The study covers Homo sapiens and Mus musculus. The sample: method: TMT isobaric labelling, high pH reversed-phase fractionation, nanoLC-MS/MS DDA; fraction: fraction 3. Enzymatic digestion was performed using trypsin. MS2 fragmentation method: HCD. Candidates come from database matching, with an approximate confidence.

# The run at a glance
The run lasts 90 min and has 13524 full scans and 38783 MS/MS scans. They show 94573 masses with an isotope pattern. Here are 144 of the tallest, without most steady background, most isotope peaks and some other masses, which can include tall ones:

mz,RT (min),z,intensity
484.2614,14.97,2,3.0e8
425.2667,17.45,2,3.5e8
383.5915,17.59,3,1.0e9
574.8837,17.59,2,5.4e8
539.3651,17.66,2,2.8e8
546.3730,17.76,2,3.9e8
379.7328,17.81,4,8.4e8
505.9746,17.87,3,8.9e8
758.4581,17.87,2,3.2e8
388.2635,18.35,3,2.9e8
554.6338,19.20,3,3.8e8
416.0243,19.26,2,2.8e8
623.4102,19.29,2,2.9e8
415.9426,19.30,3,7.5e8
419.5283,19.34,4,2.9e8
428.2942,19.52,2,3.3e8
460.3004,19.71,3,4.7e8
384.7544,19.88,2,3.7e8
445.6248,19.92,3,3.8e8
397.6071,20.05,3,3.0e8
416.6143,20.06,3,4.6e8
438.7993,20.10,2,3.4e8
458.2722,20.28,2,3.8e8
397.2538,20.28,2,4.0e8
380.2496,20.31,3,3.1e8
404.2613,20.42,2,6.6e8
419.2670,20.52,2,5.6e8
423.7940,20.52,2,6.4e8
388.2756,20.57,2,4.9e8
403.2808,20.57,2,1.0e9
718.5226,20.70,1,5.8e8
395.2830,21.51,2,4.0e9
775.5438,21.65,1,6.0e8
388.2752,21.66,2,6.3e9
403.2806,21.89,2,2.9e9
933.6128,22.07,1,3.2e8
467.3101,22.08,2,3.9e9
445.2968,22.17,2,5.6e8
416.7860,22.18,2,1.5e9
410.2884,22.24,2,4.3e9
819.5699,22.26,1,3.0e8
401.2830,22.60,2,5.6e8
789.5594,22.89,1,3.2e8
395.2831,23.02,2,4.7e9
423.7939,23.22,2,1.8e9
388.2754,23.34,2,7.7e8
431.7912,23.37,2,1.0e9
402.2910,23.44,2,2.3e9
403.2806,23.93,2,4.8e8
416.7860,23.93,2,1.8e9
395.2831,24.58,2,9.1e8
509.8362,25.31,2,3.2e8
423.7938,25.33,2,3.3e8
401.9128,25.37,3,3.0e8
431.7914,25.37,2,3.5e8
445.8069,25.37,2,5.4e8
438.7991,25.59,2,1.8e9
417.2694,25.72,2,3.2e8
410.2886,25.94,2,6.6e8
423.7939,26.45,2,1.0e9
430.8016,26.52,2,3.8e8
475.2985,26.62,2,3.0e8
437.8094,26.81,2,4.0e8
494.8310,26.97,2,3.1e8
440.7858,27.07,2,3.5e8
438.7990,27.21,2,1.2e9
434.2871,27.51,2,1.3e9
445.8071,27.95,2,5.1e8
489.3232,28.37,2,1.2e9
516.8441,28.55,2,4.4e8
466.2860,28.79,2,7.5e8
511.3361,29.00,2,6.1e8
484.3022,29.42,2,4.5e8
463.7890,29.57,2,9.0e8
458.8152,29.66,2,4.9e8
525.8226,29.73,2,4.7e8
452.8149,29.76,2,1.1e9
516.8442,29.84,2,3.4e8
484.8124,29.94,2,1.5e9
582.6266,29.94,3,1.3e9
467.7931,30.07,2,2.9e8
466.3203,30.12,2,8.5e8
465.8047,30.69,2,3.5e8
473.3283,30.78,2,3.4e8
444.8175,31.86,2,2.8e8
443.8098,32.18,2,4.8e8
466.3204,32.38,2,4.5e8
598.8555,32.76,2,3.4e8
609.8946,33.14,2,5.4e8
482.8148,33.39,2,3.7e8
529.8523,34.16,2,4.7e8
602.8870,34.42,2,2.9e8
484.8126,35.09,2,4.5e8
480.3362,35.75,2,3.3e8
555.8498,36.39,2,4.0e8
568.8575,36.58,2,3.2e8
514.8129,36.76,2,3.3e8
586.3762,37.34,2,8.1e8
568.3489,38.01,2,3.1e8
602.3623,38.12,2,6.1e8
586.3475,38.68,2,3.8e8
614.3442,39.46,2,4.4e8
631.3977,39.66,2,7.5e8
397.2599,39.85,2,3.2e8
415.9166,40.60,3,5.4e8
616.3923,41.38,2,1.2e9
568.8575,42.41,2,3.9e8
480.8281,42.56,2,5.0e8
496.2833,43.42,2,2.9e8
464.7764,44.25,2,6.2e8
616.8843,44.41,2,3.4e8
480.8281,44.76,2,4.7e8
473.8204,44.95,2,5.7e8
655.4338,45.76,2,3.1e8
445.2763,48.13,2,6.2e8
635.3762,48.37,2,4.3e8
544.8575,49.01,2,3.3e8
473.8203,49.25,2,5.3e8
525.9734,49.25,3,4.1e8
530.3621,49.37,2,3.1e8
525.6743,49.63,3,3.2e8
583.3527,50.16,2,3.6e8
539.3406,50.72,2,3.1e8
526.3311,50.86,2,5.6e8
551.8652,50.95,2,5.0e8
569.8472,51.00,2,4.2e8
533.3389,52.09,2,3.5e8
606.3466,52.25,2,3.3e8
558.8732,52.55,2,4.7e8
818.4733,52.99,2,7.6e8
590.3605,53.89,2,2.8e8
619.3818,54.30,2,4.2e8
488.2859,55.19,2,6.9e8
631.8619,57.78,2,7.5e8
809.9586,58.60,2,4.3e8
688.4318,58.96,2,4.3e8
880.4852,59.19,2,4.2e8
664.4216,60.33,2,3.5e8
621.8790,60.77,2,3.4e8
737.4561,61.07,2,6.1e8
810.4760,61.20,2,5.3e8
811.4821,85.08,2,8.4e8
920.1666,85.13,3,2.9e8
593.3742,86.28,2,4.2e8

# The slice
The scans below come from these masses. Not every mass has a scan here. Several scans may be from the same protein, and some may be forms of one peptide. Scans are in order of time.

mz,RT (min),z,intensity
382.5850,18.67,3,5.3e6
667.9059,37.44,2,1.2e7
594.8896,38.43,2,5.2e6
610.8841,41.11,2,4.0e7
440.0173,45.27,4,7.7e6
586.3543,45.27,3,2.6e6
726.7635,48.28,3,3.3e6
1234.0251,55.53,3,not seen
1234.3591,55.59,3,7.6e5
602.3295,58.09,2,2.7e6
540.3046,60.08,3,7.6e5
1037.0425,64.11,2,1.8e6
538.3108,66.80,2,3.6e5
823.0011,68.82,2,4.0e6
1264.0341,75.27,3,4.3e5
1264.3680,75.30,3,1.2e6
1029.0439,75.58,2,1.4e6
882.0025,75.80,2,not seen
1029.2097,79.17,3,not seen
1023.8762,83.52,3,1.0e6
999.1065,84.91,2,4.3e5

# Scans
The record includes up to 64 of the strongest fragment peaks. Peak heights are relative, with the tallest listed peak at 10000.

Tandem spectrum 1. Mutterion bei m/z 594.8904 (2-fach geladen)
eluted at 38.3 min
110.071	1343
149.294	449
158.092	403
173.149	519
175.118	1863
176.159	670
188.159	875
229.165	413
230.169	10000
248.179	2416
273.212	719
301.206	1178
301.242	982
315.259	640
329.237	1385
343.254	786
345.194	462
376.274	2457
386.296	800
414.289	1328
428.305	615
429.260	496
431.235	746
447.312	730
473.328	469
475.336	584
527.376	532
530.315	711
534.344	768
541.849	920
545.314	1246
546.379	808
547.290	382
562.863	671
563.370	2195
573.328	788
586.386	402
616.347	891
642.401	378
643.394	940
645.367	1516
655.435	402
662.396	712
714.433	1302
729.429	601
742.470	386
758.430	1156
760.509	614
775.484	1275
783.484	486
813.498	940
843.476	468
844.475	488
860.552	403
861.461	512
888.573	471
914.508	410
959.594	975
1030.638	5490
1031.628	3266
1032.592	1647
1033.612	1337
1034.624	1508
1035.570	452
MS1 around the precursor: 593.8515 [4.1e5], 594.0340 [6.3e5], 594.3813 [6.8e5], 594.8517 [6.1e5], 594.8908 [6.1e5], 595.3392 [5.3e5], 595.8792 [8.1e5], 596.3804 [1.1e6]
Fragment matches: cleaved tag = 230.169; a1 = 273.212; b1 = 301.206; y1 = 376.274; b2 = 429.260; b3 = 530.315; y3 = 546.379; b4 = 643.394; b5 = 714.433; y5 = 760.509; b6 = 813.498; y6 = 888.573
Possible identities:
1. [+229.1629]-AQTLAVK[+229.1629] - 0.50
2. [+229.1629]-AQTIAVK[+229.1629] - 0.50
The I/L forms fit the peaks equally well.

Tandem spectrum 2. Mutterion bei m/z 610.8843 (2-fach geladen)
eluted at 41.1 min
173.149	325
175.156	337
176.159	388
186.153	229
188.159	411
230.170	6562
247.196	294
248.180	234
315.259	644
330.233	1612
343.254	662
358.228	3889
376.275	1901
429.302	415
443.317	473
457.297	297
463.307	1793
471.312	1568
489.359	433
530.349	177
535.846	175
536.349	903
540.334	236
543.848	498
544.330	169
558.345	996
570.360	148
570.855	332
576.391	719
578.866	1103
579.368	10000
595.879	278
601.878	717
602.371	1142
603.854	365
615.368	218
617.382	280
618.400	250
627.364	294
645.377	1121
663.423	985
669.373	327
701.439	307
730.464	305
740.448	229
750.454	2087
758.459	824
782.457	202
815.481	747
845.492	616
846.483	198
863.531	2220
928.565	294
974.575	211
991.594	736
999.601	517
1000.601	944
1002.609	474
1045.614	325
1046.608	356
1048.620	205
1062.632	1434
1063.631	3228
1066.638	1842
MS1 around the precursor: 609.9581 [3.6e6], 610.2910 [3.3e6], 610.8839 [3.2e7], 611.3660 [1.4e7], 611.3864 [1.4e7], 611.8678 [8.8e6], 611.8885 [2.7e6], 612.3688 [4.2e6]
Fragment matches: cleaved tag = 230.170; a1 = 330.233; b1 = 358.228; y1 = 376.275; a2 = 443.317; y2 = 463.307; b2 = 471.312; a3 = 530.349; b3-H2O = 540.334; b3 = 558.345; y3 = 576.391; precursor-H2O++ = 601.878; precursor-NH3++ = 602.371; a4 = 617.382; b4-H2O = 627.364; b4 = 645.377; y4 = 663.423; a5 = 730.464; b5-H2O = 740.448; y5 = 750.454; b5 = 758.459; b6 = 845.492; y6 = 863.531
Possible identities:
1. [+229.1629]-QLSSLSK[+229.1629] - 0.99

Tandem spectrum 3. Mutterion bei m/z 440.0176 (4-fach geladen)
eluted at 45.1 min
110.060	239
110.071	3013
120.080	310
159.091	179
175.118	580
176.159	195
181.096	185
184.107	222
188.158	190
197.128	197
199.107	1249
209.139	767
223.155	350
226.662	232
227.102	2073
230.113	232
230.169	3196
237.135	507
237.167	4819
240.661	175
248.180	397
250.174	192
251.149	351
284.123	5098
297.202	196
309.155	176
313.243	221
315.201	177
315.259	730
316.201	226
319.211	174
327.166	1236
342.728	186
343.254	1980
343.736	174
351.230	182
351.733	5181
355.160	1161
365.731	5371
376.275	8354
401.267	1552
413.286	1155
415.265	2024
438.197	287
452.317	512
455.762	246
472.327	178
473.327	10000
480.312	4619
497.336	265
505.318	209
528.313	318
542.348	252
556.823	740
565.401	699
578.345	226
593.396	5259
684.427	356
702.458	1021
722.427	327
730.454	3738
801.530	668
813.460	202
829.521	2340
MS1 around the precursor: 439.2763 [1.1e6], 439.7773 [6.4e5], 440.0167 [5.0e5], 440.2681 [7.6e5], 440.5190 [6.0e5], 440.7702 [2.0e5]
Fragment matches: immonium H = 110.071; int(TP-H2O) = 181.096; int(VP) = 197.128; int(TP) = 199.107; int(HV-CO) = 209.139; int(HL-CO) = 223.155; int(PE) = 227.102; int(GAT) = 230.113; cleaved tag = 230.169; int(HV) = 237.135; y2++ = 237.167; b2++ = 240.661; int(HL) = 251.149; int(PEG) = 284.123; b3++ = 297.202; a1 = 315.259; int(GATP) = 327.166; b1 = 343.254; int(PEGA) = 355.160; b4++ = 365.731; y1 = 376.275; b5++ = 415.265; a2 = 452.317; y7-H2O++ = 455.762; y2 = 473.327; b2 = 480.312; b7++ = 528.313; b8++ = 556.823; a3 = 565.401; b3 = 593.396; y5-H2O = 684.427; a4 = 702.458; b4 = 730.454; a5 = 801.530; y6-H2O = 813.460; b5 = 829.521
Possible identities:
1. [+229.1629]-IHLHVPEGATPK[+229.1629] - 0.99

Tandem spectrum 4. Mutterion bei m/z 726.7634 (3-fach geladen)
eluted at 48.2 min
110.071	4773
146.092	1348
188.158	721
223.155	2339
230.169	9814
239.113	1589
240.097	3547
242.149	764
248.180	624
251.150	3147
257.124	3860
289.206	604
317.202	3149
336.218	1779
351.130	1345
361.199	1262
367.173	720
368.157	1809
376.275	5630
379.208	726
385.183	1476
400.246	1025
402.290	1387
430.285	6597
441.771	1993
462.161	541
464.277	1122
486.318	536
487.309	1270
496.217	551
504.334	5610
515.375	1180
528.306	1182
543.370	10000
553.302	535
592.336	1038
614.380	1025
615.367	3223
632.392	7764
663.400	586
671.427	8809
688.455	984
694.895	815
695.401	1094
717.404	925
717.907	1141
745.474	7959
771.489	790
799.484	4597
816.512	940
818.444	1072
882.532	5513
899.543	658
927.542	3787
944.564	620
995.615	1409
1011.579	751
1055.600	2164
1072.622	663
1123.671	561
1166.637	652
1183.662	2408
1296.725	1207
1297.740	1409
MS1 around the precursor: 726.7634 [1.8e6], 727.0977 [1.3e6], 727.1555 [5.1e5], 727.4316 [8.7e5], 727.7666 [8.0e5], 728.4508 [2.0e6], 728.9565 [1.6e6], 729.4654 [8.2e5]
Fragment matches: immonium H = 110.071; int(IH-CO) = 223.155; cleaved tag = 230.169; int(IQ) = 242.149; int(IH) = 251.150; int(QQ) = 257.124; a1 = 289.206; b1 = 317.202; y1 = 376.275; int(QIH) = 379.208; int(QQQ) = 385.183; a2 = 402.290; b2 = 430.285; y5++ = 441.771; y2-NH3 = 487.309; y2 = 504.334; a3 = 515.375; b3 = 543.370; y3-H2O = 614.380; y3-NH3 = 615.367; y3 = 632.392; b4 = 671.427; b10++ = 717.404; b10++ 13C = 717.907; y4 = 745.474; a5 = 771.489; b5 = 799.484; y5 = 882.532; a6 = 899.543; b6 = 927.542; y6 = 995.615; b7 = 1055.600; y7 = 1123.671; b8-NH3 = 1166.637; b8 = 1183.662
Possible identities:
1. [+229.1629]-SLIQQQQQIHLQQK[+229.1629] - 0.99

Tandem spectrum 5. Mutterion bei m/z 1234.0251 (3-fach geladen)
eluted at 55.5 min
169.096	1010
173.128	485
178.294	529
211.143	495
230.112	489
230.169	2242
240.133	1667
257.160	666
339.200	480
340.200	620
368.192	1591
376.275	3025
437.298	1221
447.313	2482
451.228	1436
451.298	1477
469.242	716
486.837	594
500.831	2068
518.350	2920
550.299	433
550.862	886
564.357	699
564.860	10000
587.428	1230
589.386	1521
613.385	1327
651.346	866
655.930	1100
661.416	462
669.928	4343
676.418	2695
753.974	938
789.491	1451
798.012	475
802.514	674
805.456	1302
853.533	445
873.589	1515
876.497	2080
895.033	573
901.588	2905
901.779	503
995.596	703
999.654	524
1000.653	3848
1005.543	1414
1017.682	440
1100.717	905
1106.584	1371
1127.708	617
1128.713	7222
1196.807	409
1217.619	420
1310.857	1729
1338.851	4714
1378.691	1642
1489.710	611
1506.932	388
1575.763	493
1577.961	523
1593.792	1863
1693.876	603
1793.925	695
Fragment matches: int(PA) = 169.096; int(PL) = 211.143; int(QT) = 230.112; cleaved tag = 230.169; int(PAA) = 240.133; int(QPL) = 339.200; int(PAAQ) = 368.192; y1 = 376.275; y2 = 447.313; b5++ = 451.298; int(PAAQT) = 469.242; b6++ = 500.831; y3 = 518.350; b7++ = 564.860; b1 = 587.428; y4 = 589.386; b8++ = 613.385; b9-NH3++ = 661.416; b9++ = 669.928; y5 = 676.418; b11++ = 753.974; b12++ = 789.491; b4 = 802.514; y6 = 805.456; a5 = 873.589; y7 = 876.497; b14-H2O++ = 895.033; b5 = 901.588; b16-NH3++ = 995.596; b6 = 1000.653; y8 = 1005.543; a7 = 1100.717; y9 = 1106.584; b7 = 1128.713; y10-NH3 = 1217.619; a9 = 1310.857; b9 = 1338.851; y12 = 1378.691; b11 = 1506.932; y14-H2O = 1575.763; b12 = 1577.961; y14 = 1593.792; y16 = 1793.925
Possible identities:
1. [+229.1629]-K[+229.1629]GTGVVQPLPAAQTVTVSQGSQTEAESAAAK[+229.1629] selected as M+1 - 0.99

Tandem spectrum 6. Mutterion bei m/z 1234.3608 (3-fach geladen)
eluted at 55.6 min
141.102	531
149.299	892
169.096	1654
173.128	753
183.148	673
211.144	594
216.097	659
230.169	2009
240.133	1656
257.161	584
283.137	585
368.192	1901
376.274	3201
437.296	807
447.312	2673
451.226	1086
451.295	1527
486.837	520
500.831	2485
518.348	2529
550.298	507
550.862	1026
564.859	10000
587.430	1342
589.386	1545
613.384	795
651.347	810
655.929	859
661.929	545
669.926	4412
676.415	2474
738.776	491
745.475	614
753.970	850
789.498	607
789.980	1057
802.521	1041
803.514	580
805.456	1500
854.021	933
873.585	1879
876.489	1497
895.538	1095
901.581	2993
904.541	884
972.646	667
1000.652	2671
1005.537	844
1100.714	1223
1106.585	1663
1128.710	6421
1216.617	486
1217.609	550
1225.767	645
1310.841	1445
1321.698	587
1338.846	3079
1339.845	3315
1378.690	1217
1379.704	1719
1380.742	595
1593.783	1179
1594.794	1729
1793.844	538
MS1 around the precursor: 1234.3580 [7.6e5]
Fragment matches: int(PA-CO) = 141.102; int(PA) = 169.096; int(PL-CO) = 183.148; int(PL) = 211.144; int(SQ) = 216.097; cleaved tag = 230.169; int(PAA) = 240.133; int(PAAQ) = 368.192; y1 = 376.274; y2 = 447.312; b5++ = 451.295; b6++ = 500.831; y3 = 518.348; b7++ = 564.859; b1 = 587.430; y4 = 589.386; b8++ = 613.384; b9++ = 669.926; y5 = 676.415; b11++ = 753.970; b12++ = 789.498; b4 = 802.521; y6 = 805.456; a5 = 873.585; y7 = 876.489; b14-NH3++ = 895.538; b5 = 901.581; b6 = 1000.652; y8 = 1005.537; a7 = 1100.714; y9 = 1106.585; b7 = 1128.710; y10-NH3 = 1217.609; b8 = 1225.767; b9 = 1338.846; b9 13C = 1339.845; y12 = 1378.690; y12 13C = 1379.704; y14 = 1593.783; y14 13C = 1594.794
Possible identities:
1. [+229.1629]-K[+229.1629]GTGVVQPLPAAQTVTVSQGSQTEAESAAAK[+229.1629] selected as M+2 - 0.90
2. [+229.1629]-K[+229.1629]GTGVVQPLPAAQ[+0.9840]TVTVSQGSQTEAESAAAK[+229.1629] selected as M+1 - 0.05
A deamidated peptide is hard to tell from a heavier isotope of the unmodified one.

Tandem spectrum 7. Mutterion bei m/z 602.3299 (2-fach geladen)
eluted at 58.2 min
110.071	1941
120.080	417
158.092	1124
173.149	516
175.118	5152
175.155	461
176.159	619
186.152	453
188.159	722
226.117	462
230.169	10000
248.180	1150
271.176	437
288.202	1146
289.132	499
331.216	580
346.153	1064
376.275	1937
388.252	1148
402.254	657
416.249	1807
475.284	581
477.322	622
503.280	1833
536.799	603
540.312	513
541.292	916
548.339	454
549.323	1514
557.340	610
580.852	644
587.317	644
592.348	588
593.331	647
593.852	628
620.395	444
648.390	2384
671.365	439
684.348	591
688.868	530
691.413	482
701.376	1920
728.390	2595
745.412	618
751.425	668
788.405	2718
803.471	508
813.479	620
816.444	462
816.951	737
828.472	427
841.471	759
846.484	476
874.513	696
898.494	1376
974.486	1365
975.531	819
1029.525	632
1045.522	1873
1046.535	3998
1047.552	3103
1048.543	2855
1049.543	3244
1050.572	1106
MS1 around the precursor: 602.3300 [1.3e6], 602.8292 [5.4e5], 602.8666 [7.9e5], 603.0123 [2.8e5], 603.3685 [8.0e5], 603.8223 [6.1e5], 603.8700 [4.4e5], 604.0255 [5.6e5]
Fragment matches: y1-NH3 = 158.092; y1 = 175.118; int(PAG) = 226.117; cleaved tag = 230.169; y2-NH3 = 289.132; y3-NH3 = 346.153; a1 = 388.252; b1 = 416.249; a2 = 475.284; b2 = 503.280; b4 = 671.365; y7-NH3 = 684.348; y7 = 701.376; b5 = 728.390; y8 = 788.405; a6 = 813.479; b6 = 841.471; b7 = 898.494; b8 = 1029.525
Possible identities:
1. [+229.1629]-WSPAGIGMR - 0.99
Looks chimeric with: [+229.1629]-TAFVPTALR, 2+, precursor 602.87. Ions: y2 = 288.202; b2 = 402.254; b3 = 549.323; y5 = 557.340; b4 = 648.390; y7 = 803.471; b6 = 846.484; y8 = 874.513

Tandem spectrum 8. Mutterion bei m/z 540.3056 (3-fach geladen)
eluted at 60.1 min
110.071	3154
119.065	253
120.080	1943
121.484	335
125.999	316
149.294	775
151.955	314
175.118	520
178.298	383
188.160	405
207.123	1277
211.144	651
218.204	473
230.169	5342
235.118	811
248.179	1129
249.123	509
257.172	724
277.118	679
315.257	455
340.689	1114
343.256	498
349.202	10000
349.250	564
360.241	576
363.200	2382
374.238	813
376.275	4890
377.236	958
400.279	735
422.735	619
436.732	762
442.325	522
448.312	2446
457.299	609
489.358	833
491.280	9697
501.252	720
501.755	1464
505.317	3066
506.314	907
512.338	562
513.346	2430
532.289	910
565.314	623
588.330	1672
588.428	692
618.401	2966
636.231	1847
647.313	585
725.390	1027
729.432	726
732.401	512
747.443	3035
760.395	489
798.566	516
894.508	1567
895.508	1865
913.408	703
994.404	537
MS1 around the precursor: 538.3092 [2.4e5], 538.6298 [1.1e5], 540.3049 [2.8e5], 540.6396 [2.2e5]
Fragment matches: immonium H = 110.071; immonium F = 120.080; int(PH-CO) = 207.123; cleaved tag = 230.169; int(PH) = 235.118; int(FE-CO) = 249.123; int(FE) = 277.118; b4++ = 363.200; y1 = 376.275; b1 = 377.236; b5++ = 436.732; b2 = 491.280; b6++ = 501.252; y2 = 505.317; b3 = 588.330; y3 = 618.401; b4 = 725.390; y4-H2O = 729.432; y4 = 747.443; y5 = 894.508
Possible identities:
1. [+229.1629]-FNPHFEIEK[+229.1629] - 0.99

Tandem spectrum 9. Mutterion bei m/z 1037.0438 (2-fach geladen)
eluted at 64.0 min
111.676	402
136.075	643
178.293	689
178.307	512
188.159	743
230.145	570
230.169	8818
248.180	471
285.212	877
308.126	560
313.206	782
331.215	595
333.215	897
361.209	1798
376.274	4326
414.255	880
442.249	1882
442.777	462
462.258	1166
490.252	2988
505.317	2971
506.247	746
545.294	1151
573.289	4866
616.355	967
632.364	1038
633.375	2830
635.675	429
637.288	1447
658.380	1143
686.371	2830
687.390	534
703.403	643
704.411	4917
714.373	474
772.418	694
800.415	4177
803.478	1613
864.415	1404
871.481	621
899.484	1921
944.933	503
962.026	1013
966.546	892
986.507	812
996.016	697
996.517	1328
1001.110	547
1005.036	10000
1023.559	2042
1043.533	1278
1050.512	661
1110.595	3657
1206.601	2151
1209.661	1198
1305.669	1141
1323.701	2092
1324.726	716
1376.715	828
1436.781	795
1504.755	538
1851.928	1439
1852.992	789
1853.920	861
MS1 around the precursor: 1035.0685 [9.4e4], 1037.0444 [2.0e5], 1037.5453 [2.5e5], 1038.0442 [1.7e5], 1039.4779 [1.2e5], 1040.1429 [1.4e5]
Fragment matches: immonium Y = 136.075; cleaved tag = 230.169; int(SGY) = 308.126; a1 = 333.215; b1 = 361.209; y1 = 376.274; a2 = 462.258; b2 = 490.252; y2 = 505.317; b3-CH4SO = 573.289; y3-NH3 = 616.355; y3 = 633.375; b3 = 637.288; b4-CH4SO = 686.371; y4-NH3 = 687.390; y4 = 704.411; b5-CH4SO = 800.415; y5 = 803.478; b5 = 864.415; b6-CH4SO = 899.484; y6 = 966.546; b7-CH4SO = 986.507; precursor-CH4SO++ = 1005.036; y7 = 1023.559; b8-CH4SO = 1043.533; b7 = 1050.512; y8 = 1110.595; b9-CH4SO = 1206.601; y9 = 1209.661; b10-CH4SO = 1305.669; y10 = 1323.701; y11 = 1436.781; b12-CH4SO = 1504.755
Possible identities:
1. [+229.1629]-MEM[+15.9949]INVSGYVAQEK[+229.1629] - 0.98

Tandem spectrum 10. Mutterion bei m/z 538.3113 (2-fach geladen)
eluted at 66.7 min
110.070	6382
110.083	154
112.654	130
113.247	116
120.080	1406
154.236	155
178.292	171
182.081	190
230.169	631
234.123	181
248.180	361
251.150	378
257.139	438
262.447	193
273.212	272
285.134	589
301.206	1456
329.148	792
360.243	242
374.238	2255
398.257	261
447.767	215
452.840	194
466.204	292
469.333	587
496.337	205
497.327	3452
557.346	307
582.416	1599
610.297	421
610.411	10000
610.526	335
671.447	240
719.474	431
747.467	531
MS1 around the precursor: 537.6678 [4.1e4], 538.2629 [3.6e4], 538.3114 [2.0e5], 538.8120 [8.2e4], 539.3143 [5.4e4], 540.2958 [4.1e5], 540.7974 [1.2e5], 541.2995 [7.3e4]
Fragment matches: immonium H = 110.070; immonium F = 120.080; y1 = 182.081; cleaved tag = 230.169; int(LH) = 251.150; int(HF-CO) = 257.139; a1 = 273.212; int(HF) = 285.134; b1 = 301.206; y2 = 329.148; b5++ = 374.238; b2 = 398.257; b6++ = 447.767; y3 = 466.204; a3 = 469.333; b3 = 497.327; a4 = 582.416; b4 = 610.411; a5 = 719.474; b5 = 747.467
Possible identities:
1. [+229.1629]-APVLHFY - 0.98

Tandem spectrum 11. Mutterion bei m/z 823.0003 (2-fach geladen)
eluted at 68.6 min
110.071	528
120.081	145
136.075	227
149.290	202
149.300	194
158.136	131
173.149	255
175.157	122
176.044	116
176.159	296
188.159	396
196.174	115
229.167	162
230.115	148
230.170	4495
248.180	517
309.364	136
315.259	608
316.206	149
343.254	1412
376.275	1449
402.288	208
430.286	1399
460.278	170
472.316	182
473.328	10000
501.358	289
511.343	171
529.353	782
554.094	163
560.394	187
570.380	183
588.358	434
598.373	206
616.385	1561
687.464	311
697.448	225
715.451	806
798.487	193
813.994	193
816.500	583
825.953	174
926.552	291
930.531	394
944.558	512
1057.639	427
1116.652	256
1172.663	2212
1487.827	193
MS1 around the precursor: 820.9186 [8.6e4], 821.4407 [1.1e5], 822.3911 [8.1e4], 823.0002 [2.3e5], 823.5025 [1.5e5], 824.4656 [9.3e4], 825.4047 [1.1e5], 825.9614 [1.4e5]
Fragment matches: int(TQ) = 230.115; cleaved tag = 230.170; a1 = 315.259; b1 = 343.254; y1 = 376.275; a2 = 402.288; b2 = 430.286; y2 = 473.328; a3 = 501.358; b3-H2O = 511.343; b3 = 529.353; y3 = 588.358; b4-H2O = 598.373; b4 = 616.385; b5-H2O = 697.448; b5 = 715.451; b6-H2O = 798.487; precursor-H2O++ = 813.994; b6 = 816.500; b7-H2O = 926.552; y6 = 930.531; b7 = 944.558; b8 = 1057.639; y8 = 1116.652; b9 = 1172.663
Possible identities:
1. [+229.1629]-LSVSVTQLDPK[+229.1629] - 0.99

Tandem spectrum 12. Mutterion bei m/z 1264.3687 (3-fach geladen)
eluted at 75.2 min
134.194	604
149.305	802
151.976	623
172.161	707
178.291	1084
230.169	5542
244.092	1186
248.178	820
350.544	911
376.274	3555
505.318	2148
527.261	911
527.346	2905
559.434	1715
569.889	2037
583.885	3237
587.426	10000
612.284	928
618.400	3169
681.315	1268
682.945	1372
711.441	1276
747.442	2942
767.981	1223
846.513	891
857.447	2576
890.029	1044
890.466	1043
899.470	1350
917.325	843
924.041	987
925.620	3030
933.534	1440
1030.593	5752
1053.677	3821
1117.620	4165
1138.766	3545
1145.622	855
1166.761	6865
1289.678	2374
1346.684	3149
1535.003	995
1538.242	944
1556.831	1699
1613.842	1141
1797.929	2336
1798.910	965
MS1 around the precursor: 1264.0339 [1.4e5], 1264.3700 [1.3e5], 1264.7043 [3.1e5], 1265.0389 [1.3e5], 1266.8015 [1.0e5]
Fragment matches: cleaved tag = 230.169; int(NE) = 244.092; y1 = 376.274; y2 = 505.318; b6++ = 527.346; a1 = 559.434; b7++ = 583.885; b1 = 587.426; y3 = 618.400; b9++ = 682.945; b10++ = 711.441; y4 = 747.442; b11++ = 767.981; y5 = 846.513; y16-H2O++ = 890.466; y16++ = 899.470; b14-H2O++ = 924.041; b4 = 925.620; y6 = 933.534; y7 = 1030.593; b6 = 1053.677; y8 = 1117.620; a7 = 1138.766; b7 = 1166.761; y10 = 1289.678; y11 = 1346.684; y13 = 1556.831; y14 = 1613.842; y16 = 1797.929
Possible identities:
1. [+229.1629]-K[+229.1629]PLQAGLPTGLNESQPSGPLGGDSPSVELEK[+229.1629] selected as M+1 - 0.95

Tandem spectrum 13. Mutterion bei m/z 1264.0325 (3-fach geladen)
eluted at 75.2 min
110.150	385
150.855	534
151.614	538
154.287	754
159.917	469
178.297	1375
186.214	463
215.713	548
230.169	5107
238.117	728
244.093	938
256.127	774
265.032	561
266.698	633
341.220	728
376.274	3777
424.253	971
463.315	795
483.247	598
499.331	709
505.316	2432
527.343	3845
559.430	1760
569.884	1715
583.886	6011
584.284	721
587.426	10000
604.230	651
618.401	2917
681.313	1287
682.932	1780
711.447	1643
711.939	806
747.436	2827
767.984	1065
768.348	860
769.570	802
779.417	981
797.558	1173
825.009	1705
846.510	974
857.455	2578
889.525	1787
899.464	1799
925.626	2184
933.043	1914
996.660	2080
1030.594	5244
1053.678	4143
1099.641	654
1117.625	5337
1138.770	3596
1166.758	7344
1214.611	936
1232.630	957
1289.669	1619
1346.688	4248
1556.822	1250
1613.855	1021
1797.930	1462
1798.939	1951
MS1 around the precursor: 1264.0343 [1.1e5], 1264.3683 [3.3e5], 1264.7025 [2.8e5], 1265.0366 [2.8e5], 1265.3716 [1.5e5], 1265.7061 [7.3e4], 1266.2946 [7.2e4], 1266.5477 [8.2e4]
Fragment matches: cleaved tag = 230.169; int(PTG-H2O) = 238.117; int(NE) = 244.093; int(PTG) = 256.127; y1 = 376.274; b4++ = 463.315; y2 = 505.316; b6++ = 527.343; a1 = 559.430; b7++ = 583.886; b1 = 587.426; y3 = 618.401; b9++ = 682.932; b10++ = 711.447; y4 = 747.436; b11++ = 767.984; a3 = 769.570; b3 = 797.558; b12++ = 825.009; y5 = 846.510; b13++ = 889.525; y16++ = 899.464; b4 = 925.626; b14++ = 933.043; b5 = 996.660; y7 = 1030.594; b6 = 1053.678; y8 = 1117.625; a7 = 1138.770; b7 = 1166.758; y10 = 1289.669; y11 = 1346.688; y13 = 1556.822; y14 = 1613.855; y16 = 1797.930; y16 13C = 1798.939
Possible identities:
1. [+229.1629]-K[+229.1629]PLQAGLPTGLNESQPSGPLGGDSPSVELEK[+229.1629] - 0.99

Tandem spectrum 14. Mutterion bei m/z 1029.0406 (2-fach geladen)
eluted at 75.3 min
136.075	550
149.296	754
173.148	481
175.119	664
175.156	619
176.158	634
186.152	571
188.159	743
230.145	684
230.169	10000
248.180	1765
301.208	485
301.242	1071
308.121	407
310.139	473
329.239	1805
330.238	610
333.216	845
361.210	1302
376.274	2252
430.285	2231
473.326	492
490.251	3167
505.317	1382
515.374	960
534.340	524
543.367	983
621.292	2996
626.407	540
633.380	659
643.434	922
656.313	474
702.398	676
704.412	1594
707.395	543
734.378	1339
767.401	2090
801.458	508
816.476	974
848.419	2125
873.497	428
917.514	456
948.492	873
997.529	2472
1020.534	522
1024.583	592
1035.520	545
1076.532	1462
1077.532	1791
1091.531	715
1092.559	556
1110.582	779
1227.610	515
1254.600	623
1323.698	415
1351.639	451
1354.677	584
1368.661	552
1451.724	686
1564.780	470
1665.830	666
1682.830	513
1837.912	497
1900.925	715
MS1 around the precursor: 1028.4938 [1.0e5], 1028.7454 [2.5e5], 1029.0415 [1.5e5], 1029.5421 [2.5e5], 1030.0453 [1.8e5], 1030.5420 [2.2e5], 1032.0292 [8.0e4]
Compared with scan 9, this peptide measures about 16.01 Da lighter. The peaks in common include that scan's b1, b2, y1, y2, y3, y4 and y10. Shifted by that mass: that scan's b3 to 621.292, b5 to 848.419.
Fragment matches: immonium Y = 136.075; cleaved tag = 230.169; int(SGY) = 308.121; a1 = 333.216; b1 = 361.210; y1 = 376.274; b2 = 490.251; y2 = 505.317; b3 = 621.292; y3 = 633.380; y4 = 704.412; b4 = 734.378; b5 = 848.419; precursor-NH3++ = 1020.534; b8 = 1091.531; b9 = 1254.600; y10 = 1323.698
Possible identities:
1. [+229.1629]-MEMINVSGYVAQEK[+229.1629] - 0.99

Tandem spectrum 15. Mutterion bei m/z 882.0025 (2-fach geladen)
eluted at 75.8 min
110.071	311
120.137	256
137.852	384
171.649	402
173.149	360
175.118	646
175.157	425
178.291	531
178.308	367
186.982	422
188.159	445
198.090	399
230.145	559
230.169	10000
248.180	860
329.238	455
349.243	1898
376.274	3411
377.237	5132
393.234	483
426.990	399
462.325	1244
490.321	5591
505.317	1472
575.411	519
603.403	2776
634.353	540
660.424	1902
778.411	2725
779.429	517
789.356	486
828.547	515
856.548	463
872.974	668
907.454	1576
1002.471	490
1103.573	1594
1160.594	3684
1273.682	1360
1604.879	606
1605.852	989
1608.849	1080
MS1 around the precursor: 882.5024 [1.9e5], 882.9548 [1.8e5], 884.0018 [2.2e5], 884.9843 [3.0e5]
Fragment matches: cleaved tag = 230.169; a1 = 349.243; y1 = 376.274; b1 = 377.237; a2 = 462.325; b2 = 490.321; y2 = 505.317; a3 = 575.411; b3 = 603.403; y3 = 634.353; b4 = 660.424; y5 = 778.411; a6 = 828.547; b6 = 856.548; y6 = 907.454; y8 = 1103.573; y9 = 1160.594; y10 = 1273.682
Possible identities:
1. [+229.1629]-FLLGPVEGSEEK[+229.1629] - 0.99

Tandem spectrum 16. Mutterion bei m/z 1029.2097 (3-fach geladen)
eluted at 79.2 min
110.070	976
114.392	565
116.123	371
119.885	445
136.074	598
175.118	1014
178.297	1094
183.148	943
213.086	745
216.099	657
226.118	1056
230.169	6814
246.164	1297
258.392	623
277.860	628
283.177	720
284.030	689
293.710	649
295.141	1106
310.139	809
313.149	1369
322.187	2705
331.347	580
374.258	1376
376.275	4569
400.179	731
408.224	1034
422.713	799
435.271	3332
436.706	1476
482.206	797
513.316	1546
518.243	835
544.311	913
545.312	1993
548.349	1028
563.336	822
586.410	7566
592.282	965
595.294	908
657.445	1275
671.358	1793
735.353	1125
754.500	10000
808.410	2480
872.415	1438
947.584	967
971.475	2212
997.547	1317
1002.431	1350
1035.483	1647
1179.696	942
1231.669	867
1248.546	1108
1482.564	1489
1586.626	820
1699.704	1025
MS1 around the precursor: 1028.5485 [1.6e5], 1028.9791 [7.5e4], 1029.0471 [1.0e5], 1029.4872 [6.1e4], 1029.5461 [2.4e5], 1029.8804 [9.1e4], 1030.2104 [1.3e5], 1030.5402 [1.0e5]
Fragment matches: immonium H = 110.070; immonium Y = 136.074; cleaved tag = 230.169; y3++ = 293.710; int(SPQ-H2O) = 295.141; int(PDP) = 310.139; int(SPQ) = 313.149; y1 = 376.275; int(SPQS) = 400.179; b5++ = 436.706; b6++ = 518.243; y3 = 586.410; y4 = 657.445; b4-CH4SO = 671.358; b4 = 735.353; y5 = 754.500; b5-CH4SO = 808.410; b5 = 872.415; b6-CH4SO = 971.475; b6 = 1035.483; y20-NH3++ = 1231.669
Possible identities:
1. [+229.1629]-M[+15.9949]TEQHYPDPIQSFSPQSIPAPLK[+229.1629] - 0.90

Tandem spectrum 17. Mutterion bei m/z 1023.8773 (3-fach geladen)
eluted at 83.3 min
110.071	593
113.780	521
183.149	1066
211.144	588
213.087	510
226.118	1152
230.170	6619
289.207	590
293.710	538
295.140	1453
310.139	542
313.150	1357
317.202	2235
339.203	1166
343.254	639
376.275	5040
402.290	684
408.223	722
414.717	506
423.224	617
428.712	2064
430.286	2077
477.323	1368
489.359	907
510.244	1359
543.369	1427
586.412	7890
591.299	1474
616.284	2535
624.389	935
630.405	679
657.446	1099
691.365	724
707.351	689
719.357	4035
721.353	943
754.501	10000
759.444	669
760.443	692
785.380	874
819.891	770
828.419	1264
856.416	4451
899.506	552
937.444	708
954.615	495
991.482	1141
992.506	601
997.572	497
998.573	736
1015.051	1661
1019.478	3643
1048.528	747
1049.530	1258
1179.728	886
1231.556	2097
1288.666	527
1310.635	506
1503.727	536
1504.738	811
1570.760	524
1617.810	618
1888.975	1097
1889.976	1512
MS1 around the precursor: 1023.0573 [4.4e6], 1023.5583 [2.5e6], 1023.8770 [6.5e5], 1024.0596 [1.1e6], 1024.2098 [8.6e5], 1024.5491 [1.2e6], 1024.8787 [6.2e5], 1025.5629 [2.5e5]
Relative to scan 16, this peptide measures about 16.00 Da lighter. Recurring here: scan 16's y1, y3, y3++, y4 and y5. Shifted by that mass, divided by the ion's charge: that scan's b4 to 719.357, b5 to 856.416, b5++ to 428.712, b6 to 1019.478, b6++ to 510.244.
Fragment matches: immonium H = 110.071; int(PI-CO) = 183.149; int(PI) = 211.144; int(PD) = 213.087; int(PQ) = 226.118; cleaved tag = 230.170; y3++ = 293.710; int(SPQ-H2O) = 295.140; int(PDP) = 310.139; int(SPQ) = 313.150; int(PIQ) = 339.203; y1 = 376.275; int(PDPI) = 423.224; b5++ = 428.712; y2 = 489.359; b6++ = 510.244; y3 = 586.412; b3 = 591.299; b8++ = 616.284; y4 = 657.446; a4 = 691.365; b4 = 719.357; b10++ = 721.353; y5 = 754.501; b11++ = 785.380; b12-H2O++ = 819.891; a5 = 828.419; b5 = 856.416; y7 = 954.615; a6 = 991.482; b6 = 1019.478; y9 = 1179.728; b8 = 1231.556
Possible identities:
1. [+229.1629]-MTEQHYPDPIQSFSPQSIPAPLK[+229.1629] - 0.99

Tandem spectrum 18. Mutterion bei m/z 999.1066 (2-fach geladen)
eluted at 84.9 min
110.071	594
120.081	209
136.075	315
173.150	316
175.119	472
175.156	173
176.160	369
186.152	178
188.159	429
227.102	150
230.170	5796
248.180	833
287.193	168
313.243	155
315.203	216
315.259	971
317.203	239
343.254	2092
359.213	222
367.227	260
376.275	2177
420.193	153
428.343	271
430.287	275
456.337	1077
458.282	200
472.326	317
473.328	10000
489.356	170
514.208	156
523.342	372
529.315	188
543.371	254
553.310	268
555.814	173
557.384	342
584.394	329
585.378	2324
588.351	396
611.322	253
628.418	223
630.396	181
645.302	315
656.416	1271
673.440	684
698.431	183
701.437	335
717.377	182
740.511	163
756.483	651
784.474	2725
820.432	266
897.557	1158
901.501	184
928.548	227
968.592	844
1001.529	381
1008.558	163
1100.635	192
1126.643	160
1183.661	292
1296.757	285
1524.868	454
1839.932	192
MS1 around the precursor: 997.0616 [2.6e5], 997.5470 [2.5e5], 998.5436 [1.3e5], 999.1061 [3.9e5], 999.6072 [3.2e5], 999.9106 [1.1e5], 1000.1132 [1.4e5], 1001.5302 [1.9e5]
Fragment matches: cleaved tag = 230.170; a1 = 315.259; b1 = 343.254; y1 = 376.275; a2 = 428.343; b2 = 456.337; y2 = 473.328; a3 = 557.384; b3 = 585.378; y3 = 588.351; a4 = 628.418; b4 = 656.416; y4 = 701.437; a5 = 756.483; b5 = 784.474; b6 = 897.557; y7 = 928.548; b7 = 968.592; y9 = 1100.635; b11 = 1296.757; b13 = 1524.868
Possible identities:
1. [+229.1629]-LLEAQIATGGIIDPK[+229.1629] - 0.99

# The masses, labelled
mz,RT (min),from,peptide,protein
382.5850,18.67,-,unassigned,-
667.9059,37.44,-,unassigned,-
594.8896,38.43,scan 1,[+229.1629]-AQTLAVK[+229.1629] (I or L uncertain),Phc1 (or a close relative)
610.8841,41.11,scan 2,[+229.1629]-QLSSLSK[+229.1629],Wasf1 (or a close relative)
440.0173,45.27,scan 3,[+229.1629]-IHLHVPEGATPK[+229.1629],Lonp1
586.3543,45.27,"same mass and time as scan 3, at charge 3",[+229.1629]-IHLHVPEGATPK[+229.1629],Lonp1
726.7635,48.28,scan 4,[+229.1629]-SLIQQQQQIHLQQK[+229.1629],Phc1
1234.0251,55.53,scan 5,[+229.1629]-K[+229.1629]GTGVVQPLPAAQTVTVSQGSQTEAESAAAK[+229.1629] selected as M+1,Phc1
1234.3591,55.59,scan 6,[+229.1629]-K[+229.1629]GTGVVQPLPAAQTVTVSQGSQTEAESAAAK[+229.1629] selected as M+2,Phc1
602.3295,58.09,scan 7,[+229.1629]-WSPAGIGMR,Nrp2
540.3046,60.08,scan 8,[+229.1629]-FNPHFEIEK[+229.1629],Nrp2
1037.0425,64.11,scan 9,[+229.1629]-MEM[+15.9949]INVSGYVAQEK[+229.1629],Lonp1
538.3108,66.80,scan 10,[+229.1629]-APVLHFY,Pfas
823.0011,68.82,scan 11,[+229.1629]-LSVSVTQLDPK[+229.1629],Wasf1
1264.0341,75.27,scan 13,[+229.1629]-K[+229.1629]PLQAGLPTGLNESQPSGPLGGDSPSVELEK[+229.1629],Phc1
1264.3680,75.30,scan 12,[+229.1629]-K[+229.1629]PLQAGLPTGLNESQPSGPLGGDSPSVELEK[+229.1629] selected as M+1,Phc1
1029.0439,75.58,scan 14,[+229.1629]-MEMINVSGYVAQEK[+229.1629],Lonp1
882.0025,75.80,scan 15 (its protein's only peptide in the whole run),[+229.1629]-FLLGPVEGSEEK[+229.1629],Trub2 (rests on one peptide)
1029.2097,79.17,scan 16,[+229.1629]-M[+15.9949]TEQHYPDPIQSFSPQSIPAPLK[+229.1629],Pfas
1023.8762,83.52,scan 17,[+229.1629]-MTEQHYPDPIQSFSPQSIPAPLK[+229.1629],Pfas
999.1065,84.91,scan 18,[+229.1629]-LLEAQIATGGIIDPK[+229.1629],Dsp

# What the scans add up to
- Scans 1, 4, 5, 6, 12 and 13: 4 peptides of Polyhomeotic-like protein 1 (Phc1, Q64028). These scans cover residues 307-337, 378-391, 640-646 and 769-799 of its 1010 residues. 1 of the peptides could also come from a close relative.
- Scans 2 and 11: 2 peptides of Actin-binding protein WASF1 (Wasf1, Q8R5H6). These scans cover residues 40-46 and 76-86 of its 559 residues. 1 of the peptides could also come from a close relative.
- Scans 3, 9 and 14: 2 peptides of Lon protease homolog, mitochondrial (Lonp1, Q8CGK3). These scans cover residues 642-655 and 829-840 of its 949 residues.
- Scans 7 and 8: 2 peptides of Neuropilin-2 (Nrp2, O35375). These scans cover residues 72-80 and 578-586 of its 931 residues.
- Scans 10, 16 and 17: 2 peptides of Phosphoribosylformylglycinamidine synthase (Pfas, Q5SUR0). These scans cover residues 2-8 and 149-171 of its 1337 residues.